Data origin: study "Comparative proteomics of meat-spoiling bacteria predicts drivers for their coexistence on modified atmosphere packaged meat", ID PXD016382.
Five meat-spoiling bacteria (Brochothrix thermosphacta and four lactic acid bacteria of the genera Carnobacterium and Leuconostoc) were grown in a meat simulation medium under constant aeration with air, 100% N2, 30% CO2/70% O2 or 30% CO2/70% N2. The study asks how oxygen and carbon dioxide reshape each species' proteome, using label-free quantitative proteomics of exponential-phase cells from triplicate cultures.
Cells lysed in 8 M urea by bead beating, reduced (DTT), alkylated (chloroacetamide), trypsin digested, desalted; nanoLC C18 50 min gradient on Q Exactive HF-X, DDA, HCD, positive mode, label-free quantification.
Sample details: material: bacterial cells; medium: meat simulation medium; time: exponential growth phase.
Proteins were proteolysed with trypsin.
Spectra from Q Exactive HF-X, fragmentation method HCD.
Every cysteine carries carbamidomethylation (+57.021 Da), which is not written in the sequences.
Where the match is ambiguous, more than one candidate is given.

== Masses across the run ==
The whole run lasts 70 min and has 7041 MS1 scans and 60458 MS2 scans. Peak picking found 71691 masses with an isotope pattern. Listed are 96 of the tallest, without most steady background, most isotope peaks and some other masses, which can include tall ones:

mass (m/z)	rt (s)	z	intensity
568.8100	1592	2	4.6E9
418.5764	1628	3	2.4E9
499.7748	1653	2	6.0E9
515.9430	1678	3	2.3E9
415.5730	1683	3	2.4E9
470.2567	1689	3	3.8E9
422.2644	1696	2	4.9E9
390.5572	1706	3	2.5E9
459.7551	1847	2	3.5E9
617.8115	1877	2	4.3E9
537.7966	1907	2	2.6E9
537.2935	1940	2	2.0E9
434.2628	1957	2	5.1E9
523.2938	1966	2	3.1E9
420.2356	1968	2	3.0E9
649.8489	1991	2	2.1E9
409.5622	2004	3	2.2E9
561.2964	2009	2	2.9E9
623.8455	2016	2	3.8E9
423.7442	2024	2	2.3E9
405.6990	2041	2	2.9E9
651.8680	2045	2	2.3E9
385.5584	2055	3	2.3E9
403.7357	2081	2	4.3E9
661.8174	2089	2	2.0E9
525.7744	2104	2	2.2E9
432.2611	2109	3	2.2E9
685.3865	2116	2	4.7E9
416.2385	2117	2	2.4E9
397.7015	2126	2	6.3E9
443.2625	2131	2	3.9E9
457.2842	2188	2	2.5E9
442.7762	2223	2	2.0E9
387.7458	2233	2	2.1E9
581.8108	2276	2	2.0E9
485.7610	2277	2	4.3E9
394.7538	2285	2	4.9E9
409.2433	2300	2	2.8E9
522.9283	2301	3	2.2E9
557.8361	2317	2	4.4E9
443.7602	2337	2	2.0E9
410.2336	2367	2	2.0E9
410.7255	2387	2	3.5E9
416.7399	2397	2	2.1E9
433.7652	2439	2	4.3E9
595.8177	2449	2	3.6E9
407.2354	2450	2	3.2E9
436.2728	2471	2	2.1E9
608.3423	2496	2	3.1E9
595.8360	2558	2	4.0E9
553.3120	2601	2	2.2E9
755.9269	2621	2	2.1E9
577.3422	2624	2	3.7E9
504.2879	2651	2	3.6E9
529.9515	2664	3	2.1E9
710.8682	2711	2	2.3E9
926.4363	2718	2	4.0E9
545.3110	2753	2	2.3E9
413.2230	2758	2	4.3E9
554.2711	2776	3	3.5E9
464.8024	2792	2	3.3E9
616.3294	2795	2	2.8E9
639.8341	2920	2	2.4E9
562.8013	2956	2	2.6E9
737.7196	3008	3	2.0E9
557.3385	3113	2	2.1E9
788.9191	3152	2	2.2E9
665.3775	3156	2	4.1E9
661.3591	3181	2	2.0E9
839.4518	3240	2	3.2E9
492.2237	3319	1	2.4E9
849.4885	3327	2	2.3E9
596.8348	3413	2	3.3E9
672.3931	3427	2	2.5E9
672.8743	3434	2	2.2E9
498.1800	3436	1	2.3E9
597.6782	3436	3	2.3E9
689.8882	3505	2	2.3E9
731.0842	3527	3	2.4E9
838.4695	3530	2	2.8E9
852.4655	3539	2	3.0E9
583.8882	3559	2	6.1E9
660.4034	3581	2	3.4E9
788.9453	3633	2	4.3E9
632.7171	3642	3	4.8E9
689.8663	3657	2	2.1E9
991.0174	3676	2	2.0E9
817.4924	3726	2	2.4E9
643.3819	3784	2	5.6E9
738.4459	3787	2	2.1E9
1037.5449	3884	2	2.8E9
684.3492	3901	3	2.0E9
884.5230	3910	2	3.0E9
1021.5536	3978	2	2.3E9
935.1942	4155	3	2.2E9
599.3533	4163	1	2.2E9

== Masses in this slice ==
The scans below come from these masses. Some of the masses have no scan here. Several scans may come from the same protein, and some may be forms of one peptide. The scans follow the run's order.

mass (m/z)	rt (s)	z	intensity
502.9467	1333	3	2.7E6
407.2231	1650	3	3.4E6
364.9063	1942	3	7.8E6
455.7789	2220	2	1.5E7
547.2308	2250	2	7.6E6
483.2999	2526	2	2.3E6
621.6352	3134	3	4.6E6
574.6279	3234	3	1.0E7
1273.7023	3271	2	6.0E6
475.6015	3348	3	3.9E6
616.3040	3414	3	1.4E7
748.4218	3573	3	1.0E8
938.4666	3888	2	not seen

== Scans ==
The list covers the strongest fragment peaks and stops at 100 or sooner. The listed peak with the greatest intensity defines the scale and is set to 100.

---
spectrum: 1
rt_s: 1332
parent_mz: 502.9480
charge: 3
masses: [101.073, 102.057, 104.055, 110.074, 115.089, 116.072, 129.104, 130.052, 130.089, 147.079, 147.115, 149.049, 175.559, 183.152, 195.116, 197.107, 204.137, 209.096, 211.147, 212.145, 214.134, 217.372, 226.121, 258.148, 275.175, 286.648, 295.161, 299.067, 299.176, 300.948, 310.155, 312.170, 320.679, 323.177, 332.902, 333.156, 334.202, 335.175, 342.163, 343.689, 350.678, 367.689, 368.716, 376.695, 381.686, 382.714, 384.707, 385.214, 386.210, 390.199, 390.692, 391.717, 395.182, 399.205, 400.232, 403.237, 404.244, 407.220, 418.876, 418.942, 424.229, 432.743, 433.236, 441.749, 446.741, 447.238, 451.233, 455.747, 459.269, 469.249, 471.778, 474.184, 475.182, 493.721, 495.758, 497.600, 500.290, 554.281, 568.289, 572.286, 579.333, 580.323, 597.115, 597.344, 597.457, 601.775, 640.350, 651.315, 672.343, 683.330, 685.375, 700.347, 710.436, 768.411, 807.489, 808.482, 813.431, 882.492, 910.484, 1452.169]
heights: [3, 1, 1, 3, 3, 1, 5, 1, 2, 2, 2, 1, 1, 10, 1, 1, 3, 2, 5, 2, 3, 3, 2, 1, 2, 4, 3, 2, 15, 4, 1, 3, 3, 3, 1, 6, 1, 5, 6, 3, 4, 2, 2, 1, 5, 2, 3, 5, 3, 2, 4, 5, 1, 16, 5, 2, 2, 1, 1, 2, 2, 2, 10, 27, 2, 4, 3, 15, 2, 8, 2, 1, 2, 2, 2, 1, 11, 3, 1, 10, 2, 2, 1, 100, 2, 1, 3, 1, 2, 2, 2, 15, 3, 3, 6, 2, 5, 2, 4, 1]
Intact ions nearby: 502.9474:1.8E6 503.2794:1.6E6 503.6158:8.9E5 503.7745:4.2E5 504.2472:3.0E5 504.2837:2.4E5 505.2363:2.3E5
What each peak is:
147.115,y1+ +K
275.175,y2+ +Q
403.237,y3+ +Q
500.290,y4+ +P
597.344,y5+ +P
299.176,y5++
710.436,y6+ +L
807.489,y7+ +P
404.244,y7++
214.134,b2+ +GR
572.286,b5+ +KDD
286.648,b5++
700.347,b6+ +Q
350.678,b6++
399.205,b7++ +P
910.484,b8+ +L
455.747,b8++
129.104,y1-H2O+
130.089,y1-NH3+
258.148,y2-NH3+
386.210,y3-NH3+
580.323,y5-NH3+
197.107,b2-NH3+
554.281,b5-H2O+
342.163,b6-NH3++
390.199,b7-H2O++
390.692,b7-NH3++
446.741,b8-H2O++
447.238,b8-NH3++
495.758,b9-NH3++
672.343,b12-NH3++
882.492,a8+
183.152,int. PL-CO
195.116,int. PP
211.147,int. PL
226.121,int. QP
323.177,int. PPQ
451.233,int. PPQQ
101.073,imm(Q)
Interpretation: GRKDDQPLPPQQK (prob. 0.99)
Source protein: DUF1456 domain-containing protein (BTBSAS_50117, A0A1D2LB35)

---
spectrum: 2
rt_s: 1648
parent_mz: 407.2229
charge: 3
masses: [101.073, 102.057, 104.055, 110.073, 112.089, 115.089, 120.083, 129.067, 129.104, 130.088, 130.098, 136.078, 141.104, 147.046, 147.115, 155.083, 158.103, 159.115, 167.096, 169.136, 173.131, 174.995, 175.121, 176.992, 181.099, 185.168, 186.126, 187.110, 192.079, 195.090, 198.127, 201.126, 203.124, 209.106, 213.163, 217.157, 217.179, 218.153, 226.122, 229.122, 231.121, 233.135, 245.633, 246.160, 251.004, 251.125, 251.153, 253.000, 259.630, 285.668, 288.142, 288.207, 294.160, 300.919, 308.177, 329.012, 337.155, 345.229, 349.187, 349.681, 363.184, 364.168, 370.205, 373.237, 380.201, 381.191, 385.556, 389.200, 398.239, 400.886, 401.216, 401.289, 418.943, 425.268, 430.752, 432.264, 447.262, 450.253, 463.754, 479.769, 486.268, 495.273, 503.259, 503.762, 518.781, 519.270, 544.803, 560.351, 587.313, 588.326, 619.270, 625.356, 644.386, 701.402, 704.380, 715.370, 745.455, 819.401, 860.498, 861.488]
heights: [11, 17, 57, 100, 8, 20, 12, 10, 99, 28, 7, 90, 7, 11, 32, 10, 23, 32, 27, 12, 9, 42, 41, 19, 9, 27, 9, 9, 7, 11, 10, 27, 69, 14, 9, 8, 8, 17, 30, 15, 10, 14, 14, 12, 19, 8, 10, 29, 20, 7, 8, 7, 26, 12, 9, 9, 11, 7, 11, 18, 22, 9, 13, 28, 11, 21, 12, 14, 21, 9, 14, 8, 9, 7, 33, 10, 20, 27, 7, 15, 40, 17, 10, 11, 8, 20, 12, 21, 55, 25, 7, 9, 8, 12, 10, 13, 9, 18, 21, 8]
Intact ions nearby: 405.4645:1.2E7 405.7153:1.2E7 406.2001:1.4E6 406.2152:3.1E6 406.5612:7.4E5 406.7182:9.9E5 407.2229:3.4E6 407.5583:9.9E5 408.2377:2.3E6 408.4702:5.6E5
What each peak is:
147.115,y1+ +K
218.153,y2+ +A
447.262,y4+ +TQ
560.351,y5+ +L
373.237,y7++ +GK
860.498,y8+ +N(deam)
430.752,y8++
495.273,y9++ +E
544.803,y10++ +V
231.121,b2+ +MV
129.104,y1-H2O+
130.088,y1-NH3+
201.126,y2-NH3+
486.268,y9-H2O++
203.124,a2+
401.216,parent-H2O+++
101.073,imm(Q)
102.057,imm(E)
104.055,imm(M)
Interpretation: MVEN(deam)GKLTQAK (prob. 0.99)
Source protein: Putative peptidoglycan glycosyltransferase (Penicillin-binding protein) (BTBSAS_210019, A0A2X0QIQ3)

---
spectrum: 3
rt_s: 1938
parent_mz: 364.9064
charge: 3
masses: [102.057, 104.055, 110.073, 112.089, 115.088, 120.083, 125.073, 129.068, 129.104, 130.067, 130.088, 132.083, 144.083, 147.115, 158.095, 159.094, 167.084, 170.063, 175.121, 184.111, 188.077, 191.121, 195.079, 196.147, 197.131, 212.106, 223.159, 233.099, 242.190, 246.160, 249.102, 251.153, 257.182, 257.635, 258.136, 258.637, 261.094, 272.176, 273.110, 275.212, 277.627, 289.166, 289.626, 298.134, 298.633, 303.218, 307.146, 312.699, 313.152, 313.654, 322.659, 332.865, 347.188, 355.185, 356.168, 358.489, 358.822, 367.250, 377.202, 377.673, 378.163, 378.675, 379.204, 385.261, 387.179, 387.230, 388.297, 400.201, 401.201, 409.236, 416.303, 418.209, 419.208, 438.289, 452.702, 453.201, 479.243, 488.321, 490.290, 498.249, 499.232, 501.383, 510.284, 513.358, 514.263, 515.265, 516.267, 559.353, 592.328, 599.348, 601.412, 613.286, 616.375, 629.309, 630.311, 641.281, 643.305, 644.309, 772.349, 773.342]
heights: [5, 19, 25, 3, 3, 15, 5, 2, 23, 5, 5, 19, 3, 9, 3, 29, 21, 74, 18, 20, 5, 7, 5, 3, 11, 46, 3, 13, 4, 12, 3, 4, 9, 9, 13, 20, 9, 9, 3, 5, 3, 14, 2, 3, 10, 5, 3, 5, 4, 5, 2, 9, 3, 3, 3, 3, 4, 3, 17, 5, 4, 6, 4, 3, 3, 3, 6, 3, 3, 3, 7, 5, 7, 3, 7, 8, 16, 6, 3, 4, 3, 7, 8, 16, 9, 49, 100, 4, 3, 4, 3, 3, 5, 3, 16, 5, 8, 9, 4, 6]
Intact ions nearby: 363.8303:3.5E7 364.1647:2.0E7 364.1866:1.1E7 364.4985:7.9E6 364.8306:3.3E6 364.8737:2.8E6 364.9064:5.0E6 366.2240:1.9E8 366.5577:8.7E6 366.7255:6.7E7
What each peak is:
147.115,y1+ +K
275.212,y2+ +K
388.297,y3+ +L
501.383,y4+ +L
251.153,b2+ +HI
479.243,b4+ +NN
592.328,b5+ +L
129.104,y1-H2O+
130.088,y1-NH3+
347.188,b3-H2O+
223.159,a2+
110.073,imm(H)
Interpretation: HINNLLLKK (prob. 0.75)
Source protein: DUF1456 domain-containing protein (BTBSAS_50117, A0A1D2LB35), if the peptide is right
Another precursor seems to contribute: WMEEHMAR, charge 3, m/z 363.83; its peaks: y1+ 175.121, y2+ 246.160, y3+ 377.202, y4+ 514.263, y5+ 643.305, y6+ 772.349

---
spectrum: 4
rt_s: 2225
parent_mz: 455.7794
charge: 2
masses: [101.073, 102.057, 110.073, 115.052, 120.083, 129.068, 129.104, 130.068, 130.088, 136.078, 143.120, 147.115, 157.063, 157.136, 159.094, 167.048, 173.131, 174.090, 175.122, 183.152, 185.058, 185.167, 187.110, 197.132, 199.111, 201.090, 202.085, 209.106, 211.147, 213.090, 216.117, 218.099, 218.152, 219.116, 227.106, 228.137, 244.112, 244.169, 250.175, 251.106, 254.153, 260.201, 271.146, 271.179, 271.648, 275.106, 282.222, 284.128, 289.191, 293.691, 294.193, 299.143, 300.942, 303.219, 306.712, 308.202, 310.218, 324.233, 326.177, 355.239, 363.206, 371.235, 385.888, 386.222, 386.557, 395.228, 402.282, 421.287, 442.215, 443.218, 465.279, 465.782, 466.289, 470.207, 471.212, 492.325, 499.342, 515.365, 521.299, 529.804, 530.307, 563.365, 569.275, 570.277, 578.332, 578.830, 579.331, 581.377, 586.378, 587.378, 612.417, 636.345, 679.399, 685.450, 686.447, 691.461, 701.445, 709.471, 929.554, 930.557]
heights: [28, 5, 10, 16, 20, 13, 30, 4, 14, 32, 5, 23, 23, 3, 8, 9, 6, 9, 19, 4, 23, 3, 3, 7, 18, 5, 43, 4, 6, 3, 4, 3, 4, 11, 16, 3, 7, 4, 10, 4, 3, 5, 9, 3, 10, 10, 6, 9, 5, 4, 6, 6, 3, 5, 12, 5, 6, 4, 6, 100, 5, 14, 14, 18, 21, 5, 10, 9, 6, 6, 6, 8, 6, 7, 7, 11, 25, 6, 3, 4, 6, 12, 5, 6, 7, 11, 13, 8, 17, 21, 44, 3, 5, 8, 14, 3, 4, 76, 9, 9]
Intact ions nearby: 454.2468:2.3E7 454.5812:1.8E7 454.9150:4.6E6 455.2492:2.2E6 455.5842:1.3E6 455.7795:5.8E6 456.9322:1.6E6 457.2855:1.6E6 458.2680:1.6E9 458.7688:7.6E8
What each peak is:
147.115,y1+ +K
218.152,y2+ +A
289.191,y3+ +A
515.365,y5+ +LL
612.417,y6+ +P
306.712,y6++
709.471,y7+ +P
355.239,y7++
202.085,b2+ +SN
299.143,b3+ +P
129.104,y1-H2O+
130.088,y1-NH3+
271.179,y3-H2O+
185.058,b2-NH3+
174.090,a2+
271.146,a3+
308.202,int. PPL
324.233,int. PLL
421.287,int. PPLL
492.325,int. PPLLA
563.365,int. PPLLAA
Interpretation: SNPPLLAAK (prob. 0.99)
Source protein: Putative peptidoglycan glycosyltransferase (Penicillin-binding protein) (BTBSAS_210019, A0A2X0QIQ3)

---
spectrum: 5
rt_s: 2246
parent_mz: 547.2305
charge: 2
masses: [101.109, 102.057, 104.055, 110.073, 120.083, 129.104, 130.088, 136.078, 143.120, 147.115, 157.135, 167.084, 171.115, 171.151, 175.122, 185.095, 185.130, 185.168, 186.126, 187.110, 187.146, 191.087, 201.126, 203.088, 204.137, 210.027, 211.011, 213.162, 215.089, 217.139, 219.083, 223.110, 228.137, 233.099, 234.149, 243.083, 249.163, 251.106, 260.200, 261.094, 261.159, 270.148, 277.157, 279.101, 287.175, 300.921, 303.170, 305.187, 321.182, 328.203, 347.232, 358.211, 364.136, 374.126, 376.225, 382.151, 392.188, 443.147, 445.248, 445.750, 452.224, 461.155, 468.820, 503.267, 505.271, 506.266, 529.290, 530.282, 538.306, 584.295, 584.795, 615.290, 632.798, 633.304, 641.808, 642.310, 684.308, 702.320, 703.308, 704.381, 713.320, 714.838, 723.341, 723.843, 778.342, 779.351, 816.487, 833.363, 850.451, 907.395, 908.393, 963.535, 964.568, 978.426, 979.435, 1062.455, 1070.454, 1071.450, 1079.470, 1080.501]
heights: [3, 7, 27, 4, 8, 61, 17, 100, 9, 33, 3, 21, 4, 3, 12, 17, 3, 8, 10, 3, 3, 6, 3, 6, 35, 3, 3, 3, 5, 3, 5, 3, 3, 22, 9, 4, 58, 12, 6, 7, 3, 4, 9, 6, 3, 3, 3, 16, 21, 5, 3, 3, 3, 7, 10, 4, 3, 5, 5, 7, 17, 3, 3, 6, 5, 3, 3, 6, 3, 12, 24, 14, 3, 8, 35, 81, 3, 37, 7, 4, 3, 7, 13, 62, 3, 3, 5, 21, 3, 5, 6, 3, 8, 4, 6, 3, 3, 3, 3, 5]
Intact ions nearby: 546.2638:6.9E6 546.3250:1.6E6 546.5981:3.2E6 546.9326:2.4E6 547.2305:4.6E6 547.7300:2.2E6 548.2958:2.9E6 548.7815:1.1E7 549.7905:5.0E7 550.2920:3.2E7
What each peak is:
147.115,y1+ +K
234.149,y2+ +S
321.182,y3+ +S
452.224,y4+ +M
615.290,y5+ +Y
702.320,y6+ +S
833.363,y7+ +M
261.094,b2+ +EM
129.104,y1-H2O+
130.088,y1-NH3+
303.170,y3-H2O+
684.308,y6-H2O+
243.083,b2-H2O+
374.126,b3-H2O+
461.155,b4-H2O+
102.057,a1+
233.099,a2+
364.136,int. MSY-H2O
382.151,int. MSY
101.109,imm(K)
104.055,imm(M)
136.078,imm(Y)
Interpretation: EMMSYMSSK (prob. 0.99)
Source protein: Putative peptidoglycan glycosyltransferase (Penicillin-binding protein) (BTBSAS_210019, A0A2X0QIQ3)

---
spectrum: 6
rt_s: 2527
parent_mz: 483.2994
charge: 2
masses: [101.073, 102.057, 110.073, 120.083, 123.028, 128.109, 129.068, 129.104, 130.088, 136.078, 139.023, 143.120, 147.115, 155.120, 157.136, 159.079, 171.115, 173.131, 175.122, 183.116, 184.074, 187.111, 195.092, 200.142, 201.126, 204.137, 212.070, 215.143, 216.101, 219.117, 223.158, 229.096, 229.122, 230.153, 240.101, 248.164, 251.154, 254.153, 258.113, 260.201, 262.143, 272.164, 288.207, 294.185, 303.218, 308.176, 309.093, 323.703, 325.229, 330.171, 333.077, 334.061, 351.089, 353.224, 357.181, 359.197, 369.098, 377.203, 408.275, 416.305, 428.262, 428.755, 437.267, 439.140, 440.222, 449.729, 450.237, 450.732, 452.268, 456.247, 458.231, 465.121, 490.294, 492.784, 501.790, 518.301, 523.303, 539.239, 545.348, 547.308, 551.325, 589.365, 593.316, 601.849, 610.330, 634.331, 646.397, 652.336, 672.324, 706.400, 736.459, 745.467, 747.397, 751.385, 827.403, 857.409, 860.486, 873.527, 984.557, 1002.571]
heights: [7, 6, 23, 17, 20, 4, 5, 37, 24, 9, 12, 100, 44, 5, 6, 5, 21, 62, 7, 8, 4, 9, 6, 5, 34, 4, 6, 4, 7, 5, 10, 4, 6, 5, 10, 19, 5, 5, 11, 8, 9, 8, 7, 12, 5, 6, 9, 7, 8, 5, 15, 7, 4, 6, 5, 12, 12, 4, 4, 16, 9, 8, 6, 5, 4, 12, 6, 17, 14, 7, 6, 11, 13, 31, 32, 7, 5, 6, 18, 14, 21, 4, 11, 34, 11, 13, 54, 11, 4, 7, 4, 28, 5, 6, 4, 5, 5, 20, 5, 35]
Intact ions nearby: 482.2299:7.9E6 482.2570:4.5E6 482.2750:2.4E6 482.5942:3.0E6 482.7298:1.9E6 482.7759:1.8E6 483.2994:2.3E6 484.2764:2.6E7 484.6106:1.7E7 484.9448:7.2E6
What each peak is:
147.115,y1+ +K
260.201,y2+ +L
251.154,b2+ +HI
593.316,b5+ +NN(deam)L
706.400,b6+ +L
129.104,y1-H2O+
130.088,y1-NH3+
223.158,a2+
110.073,imm(H)
Interpretation: HINN(deam)LLLK (prob. 0.20); alternatively HIN(deam)NLLLK (prob. 0.20)
Too few site-determining ions to place the modification firmly.
Source protein: DUF1456 domain-containing protein (BTBSAS_50117, A0A1D2LB35), if the peptide is right

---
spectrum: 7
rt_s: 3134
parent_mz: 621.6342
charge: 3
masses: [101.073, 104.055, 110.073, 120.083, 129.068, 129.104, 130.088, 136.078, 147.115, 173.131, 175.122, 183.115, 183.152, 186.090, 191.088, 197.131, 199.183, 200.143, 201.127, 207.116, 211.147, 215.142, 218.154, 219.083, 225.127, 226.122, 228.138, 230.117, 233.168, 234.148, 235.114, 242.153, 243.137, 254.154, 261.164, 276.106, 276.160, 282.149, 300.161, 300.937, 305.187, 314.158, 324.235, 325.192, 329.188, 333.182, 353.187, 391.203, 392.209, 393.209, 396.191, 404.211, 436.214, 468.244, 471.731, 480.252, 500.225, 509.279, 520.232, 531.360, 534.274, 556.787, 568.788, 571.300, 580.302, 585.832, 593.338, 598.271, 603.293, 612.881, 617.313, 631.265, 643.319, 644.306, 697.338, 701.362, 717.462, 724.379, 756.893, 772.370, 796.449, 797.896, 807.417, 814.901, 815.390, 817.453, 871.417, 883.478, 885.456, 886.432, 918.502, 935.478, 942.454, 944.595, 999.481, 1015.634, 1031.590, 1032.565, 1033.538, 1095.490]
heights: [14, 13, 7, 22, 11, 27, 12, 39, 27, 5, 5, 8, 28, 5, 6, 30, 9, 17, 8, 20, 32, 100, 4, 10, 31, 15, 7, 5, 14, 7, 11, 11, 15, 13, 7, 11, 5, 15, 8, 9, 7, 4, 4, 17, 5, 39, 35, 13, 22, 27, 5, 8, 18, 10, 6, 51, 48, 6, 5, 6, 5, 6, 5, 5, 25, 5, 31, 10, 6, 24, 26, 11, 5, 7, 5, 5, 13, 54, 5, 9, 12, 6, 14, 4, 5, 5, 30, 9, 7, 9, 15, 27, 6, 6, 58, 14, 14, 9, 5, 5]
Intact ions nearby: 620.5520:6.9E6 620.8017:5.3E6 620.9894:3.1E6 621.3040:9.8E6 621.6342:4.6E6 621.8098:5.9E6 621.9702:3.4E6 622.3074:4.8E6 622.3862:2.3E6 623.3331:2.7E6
What each peak is:
175.122,y1+ +R
235.114,y3++ +M(ox)F
598.271,y4+ +E
697.338,y5+ +V
644.306,y10++
814.901,y13++ +LDI
534.274,y4-CH4SO+
207.116,a2+
104.055,imm(M)
120.083,imm(F)
136.078,imm(Y)
Interpretation: YALDIKDTDMVEM(ox)FR (prob. 0.90)
Source protein: DUF1456 domain-containing protein (BTBSAS_50117, A0A1D2LB35)
Another precursor seems to contribute: ELGAM(ox)MLFGEK, charge 2, m/z 621.31; its peaks: y1+ 147.115, b2+ 243.137, y2+ 276.160, y3+ 333.182, y4+ 480.252, y5+ 593.338, y6+ 724.379, y7+ 871.417, y8+ 942.454, b10+ 1095.490

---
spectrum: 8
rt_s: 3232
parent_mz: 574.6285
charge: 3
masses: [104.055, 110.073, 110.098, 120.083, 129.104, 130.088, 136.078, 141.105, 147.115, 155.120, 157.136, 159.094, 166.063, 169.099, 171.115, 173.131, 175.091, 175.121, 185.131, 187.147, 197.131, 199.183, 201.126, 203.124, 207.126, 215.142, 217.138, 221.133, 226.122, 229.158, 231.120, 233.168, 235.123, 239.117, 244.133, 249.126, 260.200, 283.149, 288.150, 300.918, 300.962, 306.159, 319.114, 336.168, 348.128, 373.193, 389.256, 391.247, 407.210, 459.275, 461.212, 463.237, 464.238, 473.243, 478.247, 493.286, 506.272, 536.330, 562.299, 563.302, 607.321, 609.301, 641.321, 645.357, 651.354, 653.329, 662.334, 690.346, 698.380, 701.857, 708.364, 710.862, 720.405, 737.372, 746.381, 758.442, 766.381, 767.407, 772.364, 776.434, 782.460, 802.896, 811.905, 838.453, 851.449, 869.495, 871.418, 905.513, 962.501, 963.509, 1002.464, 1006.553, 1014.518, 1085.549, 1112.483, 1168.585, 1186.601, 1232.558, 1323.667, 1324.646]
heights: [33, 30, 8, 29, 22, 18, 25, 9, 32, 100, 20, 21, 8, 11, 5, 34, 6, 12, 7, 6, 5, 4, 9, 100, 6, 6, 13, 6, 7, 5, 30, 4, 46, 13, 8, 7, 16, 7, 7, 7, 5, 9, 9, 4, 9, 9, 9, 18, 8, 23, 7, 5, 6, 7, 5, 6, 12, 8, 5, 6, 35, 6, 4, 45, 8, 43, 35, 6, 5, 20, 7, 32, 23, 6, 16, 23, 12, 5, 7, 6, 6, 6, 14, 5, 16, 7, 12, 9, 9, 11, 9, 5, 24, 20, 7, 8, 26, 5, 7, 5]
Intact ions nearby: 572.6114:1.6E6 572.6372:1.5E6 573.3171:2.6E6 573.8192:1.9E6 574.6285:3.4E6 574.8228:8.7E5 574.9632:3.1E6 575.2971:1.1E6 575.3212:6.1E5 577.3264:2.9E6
What each peak is:
147.115,y1+ +K
260.200,y2+ +L
391.247,y3+ +M
506.272,y4+ +D
607.321,y5+ +T
720.405,y6+ +I
851.449,y7+ +M
1014.518,y8+ +Y
1085.549,y9+ +A
1186.601,y10+ +T
1323.667,y11+ +H
662.334,y11++
710.862,y12++ +P
746.381,y13++ +A
811.905,y14++ +M
231.120,b2+ +VM
708.364,b7+
871.418,b8+ +Y
1002.464,b9+ +M
129.104,y1-H2O+
130.088,y1-NH3+
1168.585,y10-H2O+
653.329,y11-H2O++
701.857,y12-H2O++
737.372,y13-H2O++
802.896,y14-H2O++
690.346,b7-H2O+
203.124,a2+
141.105,int. AP-CO
169.099,int. AP
187.147,int. IT-CO
197.131,int. IT-H2O
207.126,int. PH-CO
215.142,int. IT
235.123,int. PH
239.117,int. HT
306.159,int. APH
348.128,int. TDM
407.210,int. APHT
461.212,int. MITD
104.055,imm(M)
110.073,imm(H)
136.078,imm(Y)
Interpretation: VMAPHTAYMITDMLK (prob. 0.99)
Source protein: Putative peptidoglycan glycosyltransferase (Penicillin-binding protein) (BTBSAS_210019, A0A2X0QIQ3)

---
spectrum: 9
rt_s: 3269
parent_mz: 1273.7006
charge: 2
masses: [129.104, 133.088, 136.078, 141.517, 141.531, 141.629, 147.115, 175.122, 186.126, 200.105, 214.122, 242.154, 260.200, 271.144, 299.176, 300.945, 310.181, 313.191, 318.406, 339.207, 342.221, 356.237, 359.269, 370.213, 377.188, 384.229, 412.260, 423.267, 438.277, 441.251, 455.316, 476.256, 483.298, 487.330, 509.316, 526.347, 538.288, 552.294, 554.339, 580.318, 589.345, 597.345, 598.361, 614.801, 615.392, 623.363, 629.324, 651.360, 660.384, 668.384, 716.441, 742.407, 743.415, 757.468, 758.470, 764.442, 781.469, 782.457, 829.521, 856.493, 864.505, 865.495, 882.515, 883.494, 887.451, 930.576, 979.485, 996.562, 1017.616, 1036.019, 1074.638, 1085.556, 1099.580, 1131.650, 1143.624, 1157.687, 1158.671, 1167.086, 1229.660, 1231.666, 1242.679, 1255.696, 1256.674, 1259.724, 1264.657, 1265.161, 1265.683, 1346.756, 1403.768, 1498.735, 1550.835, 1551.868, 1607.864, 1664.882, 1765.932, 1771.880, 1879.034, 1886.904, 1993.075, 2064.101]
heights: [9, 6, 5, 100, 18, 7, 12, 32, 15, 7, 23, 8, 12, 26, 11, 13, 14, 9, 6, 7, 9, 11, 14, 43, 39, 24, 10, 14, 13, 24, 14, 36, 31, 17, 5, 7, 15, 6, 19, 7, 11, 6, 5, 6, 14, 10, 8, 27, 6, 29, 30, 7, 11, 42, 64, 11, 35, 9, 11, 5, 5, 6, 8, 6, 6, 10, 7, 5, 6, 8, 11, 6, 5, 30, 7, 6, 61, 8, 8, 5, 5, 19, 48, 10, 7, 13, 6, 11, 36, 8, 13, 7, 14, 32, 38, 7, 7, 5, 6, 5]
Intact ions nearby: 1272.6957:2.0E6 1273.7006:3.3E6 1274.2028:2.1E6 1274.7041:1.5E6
What each peak is:
147.115,y1+ +K
260.200,y2+ +I
359.269,y3+ +V
487.330,y4+ +Q
615.392,y5+ +Q
716.441,y6+ +T
829.521,y7+ +L
930.576,y8+ +T
1017.616,y9+ +S
1074.638,y10+ +G
1131.650,y11+ +G
1259.724,y12+ +Q
1346.756,y13+ +S
1403.768,y14+ +G
1550.835,y15+ +F
1607.864,y16+ +G
1664.882,y17+ +G
1765.932,y18+ +T
1879.034,y19+ +I
1993.075,y20+ +N
2064.101,y21+ +A
242.154,b3+ +IAG
313.191,b4+ +A
384.229,b5+ +A
483.298,b6+ +V
554.339,b7+ +A
668.384,b8+ +N
781.469,b9+ +I
882.515,b10+ +T
996.562,b12+ +GG
1143.624,b13+ +F
129.104,y1-H2O+
598.361,y5-NH3+
1242.679,y12-NH3+
651.360,b8-NH3+
764.442,b9-NH3+
864.505,b10-H2O+
865.495,b10-NH3+
200.105,int. AGA
271.144,int. AGAA
299.176,int. ANI
Interpretation: IAGAAVANITGGFGSQGGSTLTQQVIK (prob. 0.99)
Source protein: Putative peptidoglycan glycosyltransferase (Penicillin-binding protein) (BTBSAS_210019, A0A2X0QIQ3)

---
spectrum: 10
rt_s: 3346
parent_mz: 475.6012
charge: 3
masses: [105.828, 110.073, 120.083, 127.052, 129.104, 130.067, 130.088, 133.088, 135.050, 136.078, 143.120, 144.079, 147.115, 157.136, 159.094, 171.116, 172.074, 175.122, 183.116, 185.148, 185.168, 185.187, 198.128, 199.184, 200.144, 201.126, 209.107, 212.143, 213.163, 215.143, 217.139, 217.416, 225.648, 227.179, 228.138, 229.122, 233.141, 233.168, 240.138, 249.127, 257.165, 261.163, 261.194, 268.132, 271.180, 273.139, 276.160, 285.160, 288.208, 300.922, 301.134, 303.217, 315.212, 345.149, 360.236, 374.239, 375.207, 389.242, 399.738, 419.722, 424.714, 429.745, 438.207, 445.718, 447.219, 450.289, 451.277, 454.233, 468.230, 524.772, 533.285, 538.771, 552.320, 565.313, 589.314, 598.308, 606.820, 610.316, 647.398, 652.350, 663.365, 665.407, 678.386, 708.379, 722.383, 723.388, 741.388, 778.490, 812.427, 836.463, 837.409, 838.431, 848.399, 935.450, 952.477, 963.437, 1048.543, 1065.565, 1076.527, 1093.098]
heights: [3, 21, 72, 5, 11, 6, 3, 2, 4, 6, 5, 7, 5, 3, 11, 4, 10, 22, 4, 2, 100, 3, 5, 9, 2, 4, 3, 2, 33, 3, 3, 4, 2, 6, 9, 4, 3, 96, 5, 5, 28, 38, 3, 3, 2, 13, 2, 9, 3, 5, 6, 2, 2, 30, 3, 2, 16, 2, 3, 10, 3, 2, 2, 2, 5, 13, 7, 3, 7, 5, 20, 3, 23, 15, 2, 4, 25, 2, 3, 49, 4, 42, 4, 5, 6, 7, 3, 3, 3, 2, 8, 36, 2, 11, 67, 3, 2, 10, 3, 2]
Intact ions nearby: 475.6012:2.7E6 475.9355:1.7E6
What each peak is:
175.122,y1+ +R
303.217,y2+ +K
450.289,y3+ +F
225.648,y3++
565.313,y4+ +D
652.350,y5+ +S
838.431,y6+ +W
419.722,y6++
952.477,y7+ +N
1065.565,y8+ +I
533.285,y8++
606.820,y9++ +F
663.365,y10++ +L
213.163,b2+ +VL
360.236,b3+ +F
935.450,y7-NH3+
468.230,y7-NH3++
1048.543,y8-NH3+
524.772,y8-NH3++
598.308,y9-NH3++
185.168,a2+
200.144,int. IN-CO
228.138,int. IN
233.168,int. LF-CO
261.163,int. LF
273.139,int. NW-CO
301.134,int. NW
375.207,int. FIN
120.083,imm(F)
159.094,imm(W)
Interpretation: VLFINWSDFKR (prob. 0.99)
Source protein: YcxB-like protein domain-containing protein (BTBSAS_100010, A0A2X0S337)

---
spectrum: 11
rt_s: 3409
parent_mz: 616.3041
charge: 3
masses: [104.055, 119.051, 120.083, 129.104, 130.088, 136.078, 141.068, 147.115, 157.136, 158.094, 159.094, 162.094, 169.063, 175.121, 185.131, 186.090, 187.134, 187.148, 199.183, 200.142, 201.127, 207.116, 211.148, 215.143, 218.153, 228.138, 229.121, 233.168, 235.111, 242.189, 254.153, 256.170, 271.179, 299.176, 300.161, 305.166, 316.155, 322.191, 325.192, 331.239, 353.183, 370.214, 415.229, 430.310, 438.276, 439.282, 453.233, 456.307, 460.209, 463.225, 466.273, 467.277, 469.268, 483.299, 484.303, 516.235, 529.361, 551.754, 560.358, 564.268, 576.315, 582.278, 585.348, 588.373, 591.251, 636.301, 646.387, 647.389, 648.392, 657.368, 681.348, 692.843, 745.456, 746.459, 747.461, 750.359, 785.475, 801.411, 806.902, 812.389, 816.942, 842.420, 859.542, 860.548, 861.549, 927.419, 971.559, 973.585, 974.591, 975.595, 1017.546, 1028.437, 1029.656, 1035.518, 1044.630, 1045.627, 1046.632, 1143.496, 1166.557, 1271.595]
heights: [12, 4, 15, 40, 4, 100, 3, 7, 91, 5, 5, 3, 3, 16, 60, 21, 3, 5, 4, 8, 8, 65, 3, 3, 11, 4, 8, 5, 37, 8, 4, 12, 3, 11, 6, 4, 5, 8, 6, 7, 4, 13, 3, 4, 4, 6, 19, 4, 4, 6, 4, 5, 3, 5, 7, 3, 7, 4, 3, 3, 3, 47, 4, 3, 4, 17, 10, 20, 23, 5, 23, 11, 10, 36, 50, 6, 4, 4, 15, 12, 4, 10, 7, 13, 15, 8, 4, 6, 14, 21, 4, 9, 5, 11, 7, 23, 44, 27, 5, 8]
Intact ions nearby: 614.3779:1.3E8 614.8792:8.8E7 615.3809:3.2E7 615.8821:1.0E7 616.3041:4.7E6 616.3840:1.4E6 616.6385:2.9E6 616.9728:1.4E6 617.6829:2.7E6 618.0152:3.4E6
Compared with scan 7, the neutral mass is about 15.99 Da lighter. The peaks in common include scan 7's y1+. Moved by the same mass, divided by the ion's charge: scan 7's y4+ to 582.278, y5+ to 681.348, y10++ to 636.301, y13++ to 806.902.
What each peak is:
175.121,y1+ +R
322.191,y2+ +F
453.233,y3+ +M
582.278,y4+ +E
681.348,y5+ +V
812.389,y6+ +M
927.419,y7+ +D
1143.496,y9+ +DT
1271.595,y10+ +K
636.301,y10++
692.843,y11++ +I
750.359,y12++ +D
806.902,y13++ +L
842.420,y14++ +A
235.111,b2+ +YA
463.225,b4+ +LD
576.315,b5+ +I
1035.518,b9+
1166.557,b10+ +M
158.094,y1-NH3+
305.166,y2-NH3+
564.268,y4-H2O+
207.116,a2+
300.161,int. ALD
460.209,int. KDTD
104.055,imm(M)
120.083,imm(F)
136.078,imm(Y)
Interpretation: YALDIKDTDMVEMFR (prob. 0.99)
Source protein: DUF1456 domain-containing protein (BTBSAS_50117, A0A1D2LB35)

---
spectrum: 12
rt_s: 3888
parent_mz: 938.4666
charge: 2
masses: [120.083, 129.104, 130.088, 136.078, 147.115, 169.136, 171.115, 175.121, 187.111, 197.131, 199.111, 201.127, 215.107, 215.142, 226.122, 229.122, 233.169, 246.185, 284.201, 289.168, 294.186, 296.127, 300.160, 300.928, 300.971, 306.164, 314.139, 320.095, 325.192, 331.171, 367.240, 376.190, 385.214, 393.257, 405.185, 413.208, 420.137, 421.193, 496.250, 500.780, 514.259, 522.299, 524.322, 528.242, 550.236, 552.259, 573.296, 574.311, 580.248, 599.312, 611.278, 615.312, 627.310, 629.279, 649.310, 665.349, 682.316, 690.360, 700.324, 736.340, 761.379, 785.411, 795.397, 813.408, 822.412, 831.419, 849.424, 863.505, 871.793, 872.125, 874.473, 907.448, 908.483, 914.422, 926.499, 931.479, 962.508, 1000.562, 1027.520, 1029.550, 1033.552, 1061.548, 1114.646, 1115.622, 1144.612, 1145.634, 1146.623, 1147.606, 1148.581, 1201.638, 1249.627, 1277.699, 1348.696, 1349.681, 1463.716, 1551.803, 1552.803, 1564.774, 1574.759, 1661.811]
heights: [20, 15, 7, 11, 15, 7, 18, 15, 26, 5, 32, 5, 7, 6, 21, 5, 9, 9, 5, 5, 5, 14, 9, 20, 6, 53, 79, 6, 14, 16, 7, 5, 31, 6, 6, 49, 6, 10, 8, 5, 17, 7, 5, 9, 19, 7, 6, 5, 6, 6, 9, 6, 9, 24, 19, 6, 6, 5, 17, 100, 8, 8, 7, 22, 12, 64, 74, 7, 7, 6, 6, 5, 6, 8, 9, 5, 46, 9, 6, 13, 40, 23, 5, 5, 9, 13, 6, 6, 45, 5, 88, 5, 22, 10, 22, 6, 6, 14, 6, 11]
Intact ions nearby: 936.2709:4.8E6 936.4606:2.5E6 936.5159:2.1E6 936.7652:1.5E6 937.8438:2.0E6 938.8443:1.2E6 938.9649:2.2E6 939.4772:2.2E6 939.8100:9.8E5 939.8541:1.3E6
What each peak is:
175.121,y1+ +R
306.164,y2+ +M
421.193,y3+ +D
550.236,y4+ +E
649.310,y5+ +V
736.340,y6+ +S
849.424,y7+ +I
962.508,y8+ +L
1033.552,y9+ +A
1148.581,y10+ +D
1249.627,y11+ +T
1348.696,y12+ +V
1463.716,y13+ +D
1564.774,y14+ +T
831.419,y15++ +P
215.107,b2+ +DV
413.208,b4+ +PT
528.242,b5+ +D
627.310,b6+ +V
914.422,b9+ +TDA
822.412,y15-H2O++
187.111,a2+
385.214,a4+
599.312,a6+
169.136,int. VP-CO
171.115,int. PT-CO
197.131,int. VP
199.111,int. PT
201.127,int. VT
229.122,int. VE
296.127,int. PTD-H2O
300.160,int. DAL
314.139,int. PTD
514.259,int. PTDVT
Interpretation: DVPTDVTDALISVEDMR (prob. 0.99)
Source protein: Putative peptidoglycan glycosyltransferase (Penicillin-binding protein) (BTBSAS_210019, A0A2X0QIQ3)
Another precursor seems to contribute: KAPQVFFAGNSISSTYLHDLIEFVK, charge 3, m/z 937.84; its peaks: y1+ 147.115, y2+ 246.185, y3+ 393.257, y4+ 522.299, y7+ 863.505, y8+ 1000.562, b11+ 1147.606

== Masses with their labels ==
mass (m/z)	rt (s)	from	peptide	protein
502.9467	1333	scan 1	GRKDDQPLPPQQK	DUF1456 domain-containing protein (A0A1D2LB35)
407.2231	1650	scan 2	MVEN(deam)GKLTQAK	Putative peptidoglycan glycosyltransferase (Penicillin-binding protein) (A0A2X0QIQ3)
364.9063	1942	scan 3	HINNLLLKK (uncertain)	DUF1456 domain-containing protein (A0A1D2LB35), if the peptide is right
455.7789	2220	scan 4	SNPPLLAAK	Putative peptidoglycan glycosyltransferase (Penicillin-binding protein) (A0A2X0QIQ3)
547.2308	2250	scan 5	EMMSYMSSK	Putative peptidoglycan glycosyltransferase (Penicillin-binding protein) (A0A2X0QIQ3)
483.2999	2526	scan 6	HINN(deam)LLLK (only a guess)	DUF1456 domain-containing protein (A0A1D2LB35), if the peptide is right
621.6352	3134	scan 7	YALDIKDTDMVEM(ox)FR	DUF1456 domain-containing protein (A0A1D2LB35)
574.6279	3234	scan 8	VMAPHTAYMITDMLK	Putative peptidoglycan glycosyltransferase (Penicillin-binding protein) (A0A2X0QIQ3)
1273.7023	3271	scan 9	IAGAAVANITGGFGSQGGSTLTQQVIK	Putative peptidoglycan glycosyltransferase (Penicillin-binding protein) (A0A2X0QIQ3)
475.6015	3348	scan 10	VLFINWSDFKR	YcxB-like protein domain-containing protein (A0A2X0S337)
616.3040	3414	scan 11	YALDIKDTDMVEMFR	DUF1456 domain-containing protein (A0A1D2LB35)
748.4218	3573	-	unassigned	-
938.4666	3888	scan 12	DVPTDVTDALISVEDMR	Putative peptidoglycan glycosyltransferase (Penicillin-binding protein) (A0A2X0QIQ3)

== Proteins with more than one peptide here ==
- Scans 1, 7 and 11: 2 peptides of DUF1456 domain-containing protein (BTBSAS_50117, A0A1D2LB35). These scans cover residues 12-26 and 79-91 of its 166 residues. Scans 3 and 6 may belong here too.
- Scans 2, 4, 5, 8, 9 and 12: 6 peptides of Putative peptidoglycan glycosyltransferase (Penicillin-binding protein) (BTBSAS_210019, A0A2X0QIQ3). These scans cover residues 106-122, 134-160, 263-273, 548-562, 646-654 and 675-683 of its 797 residues.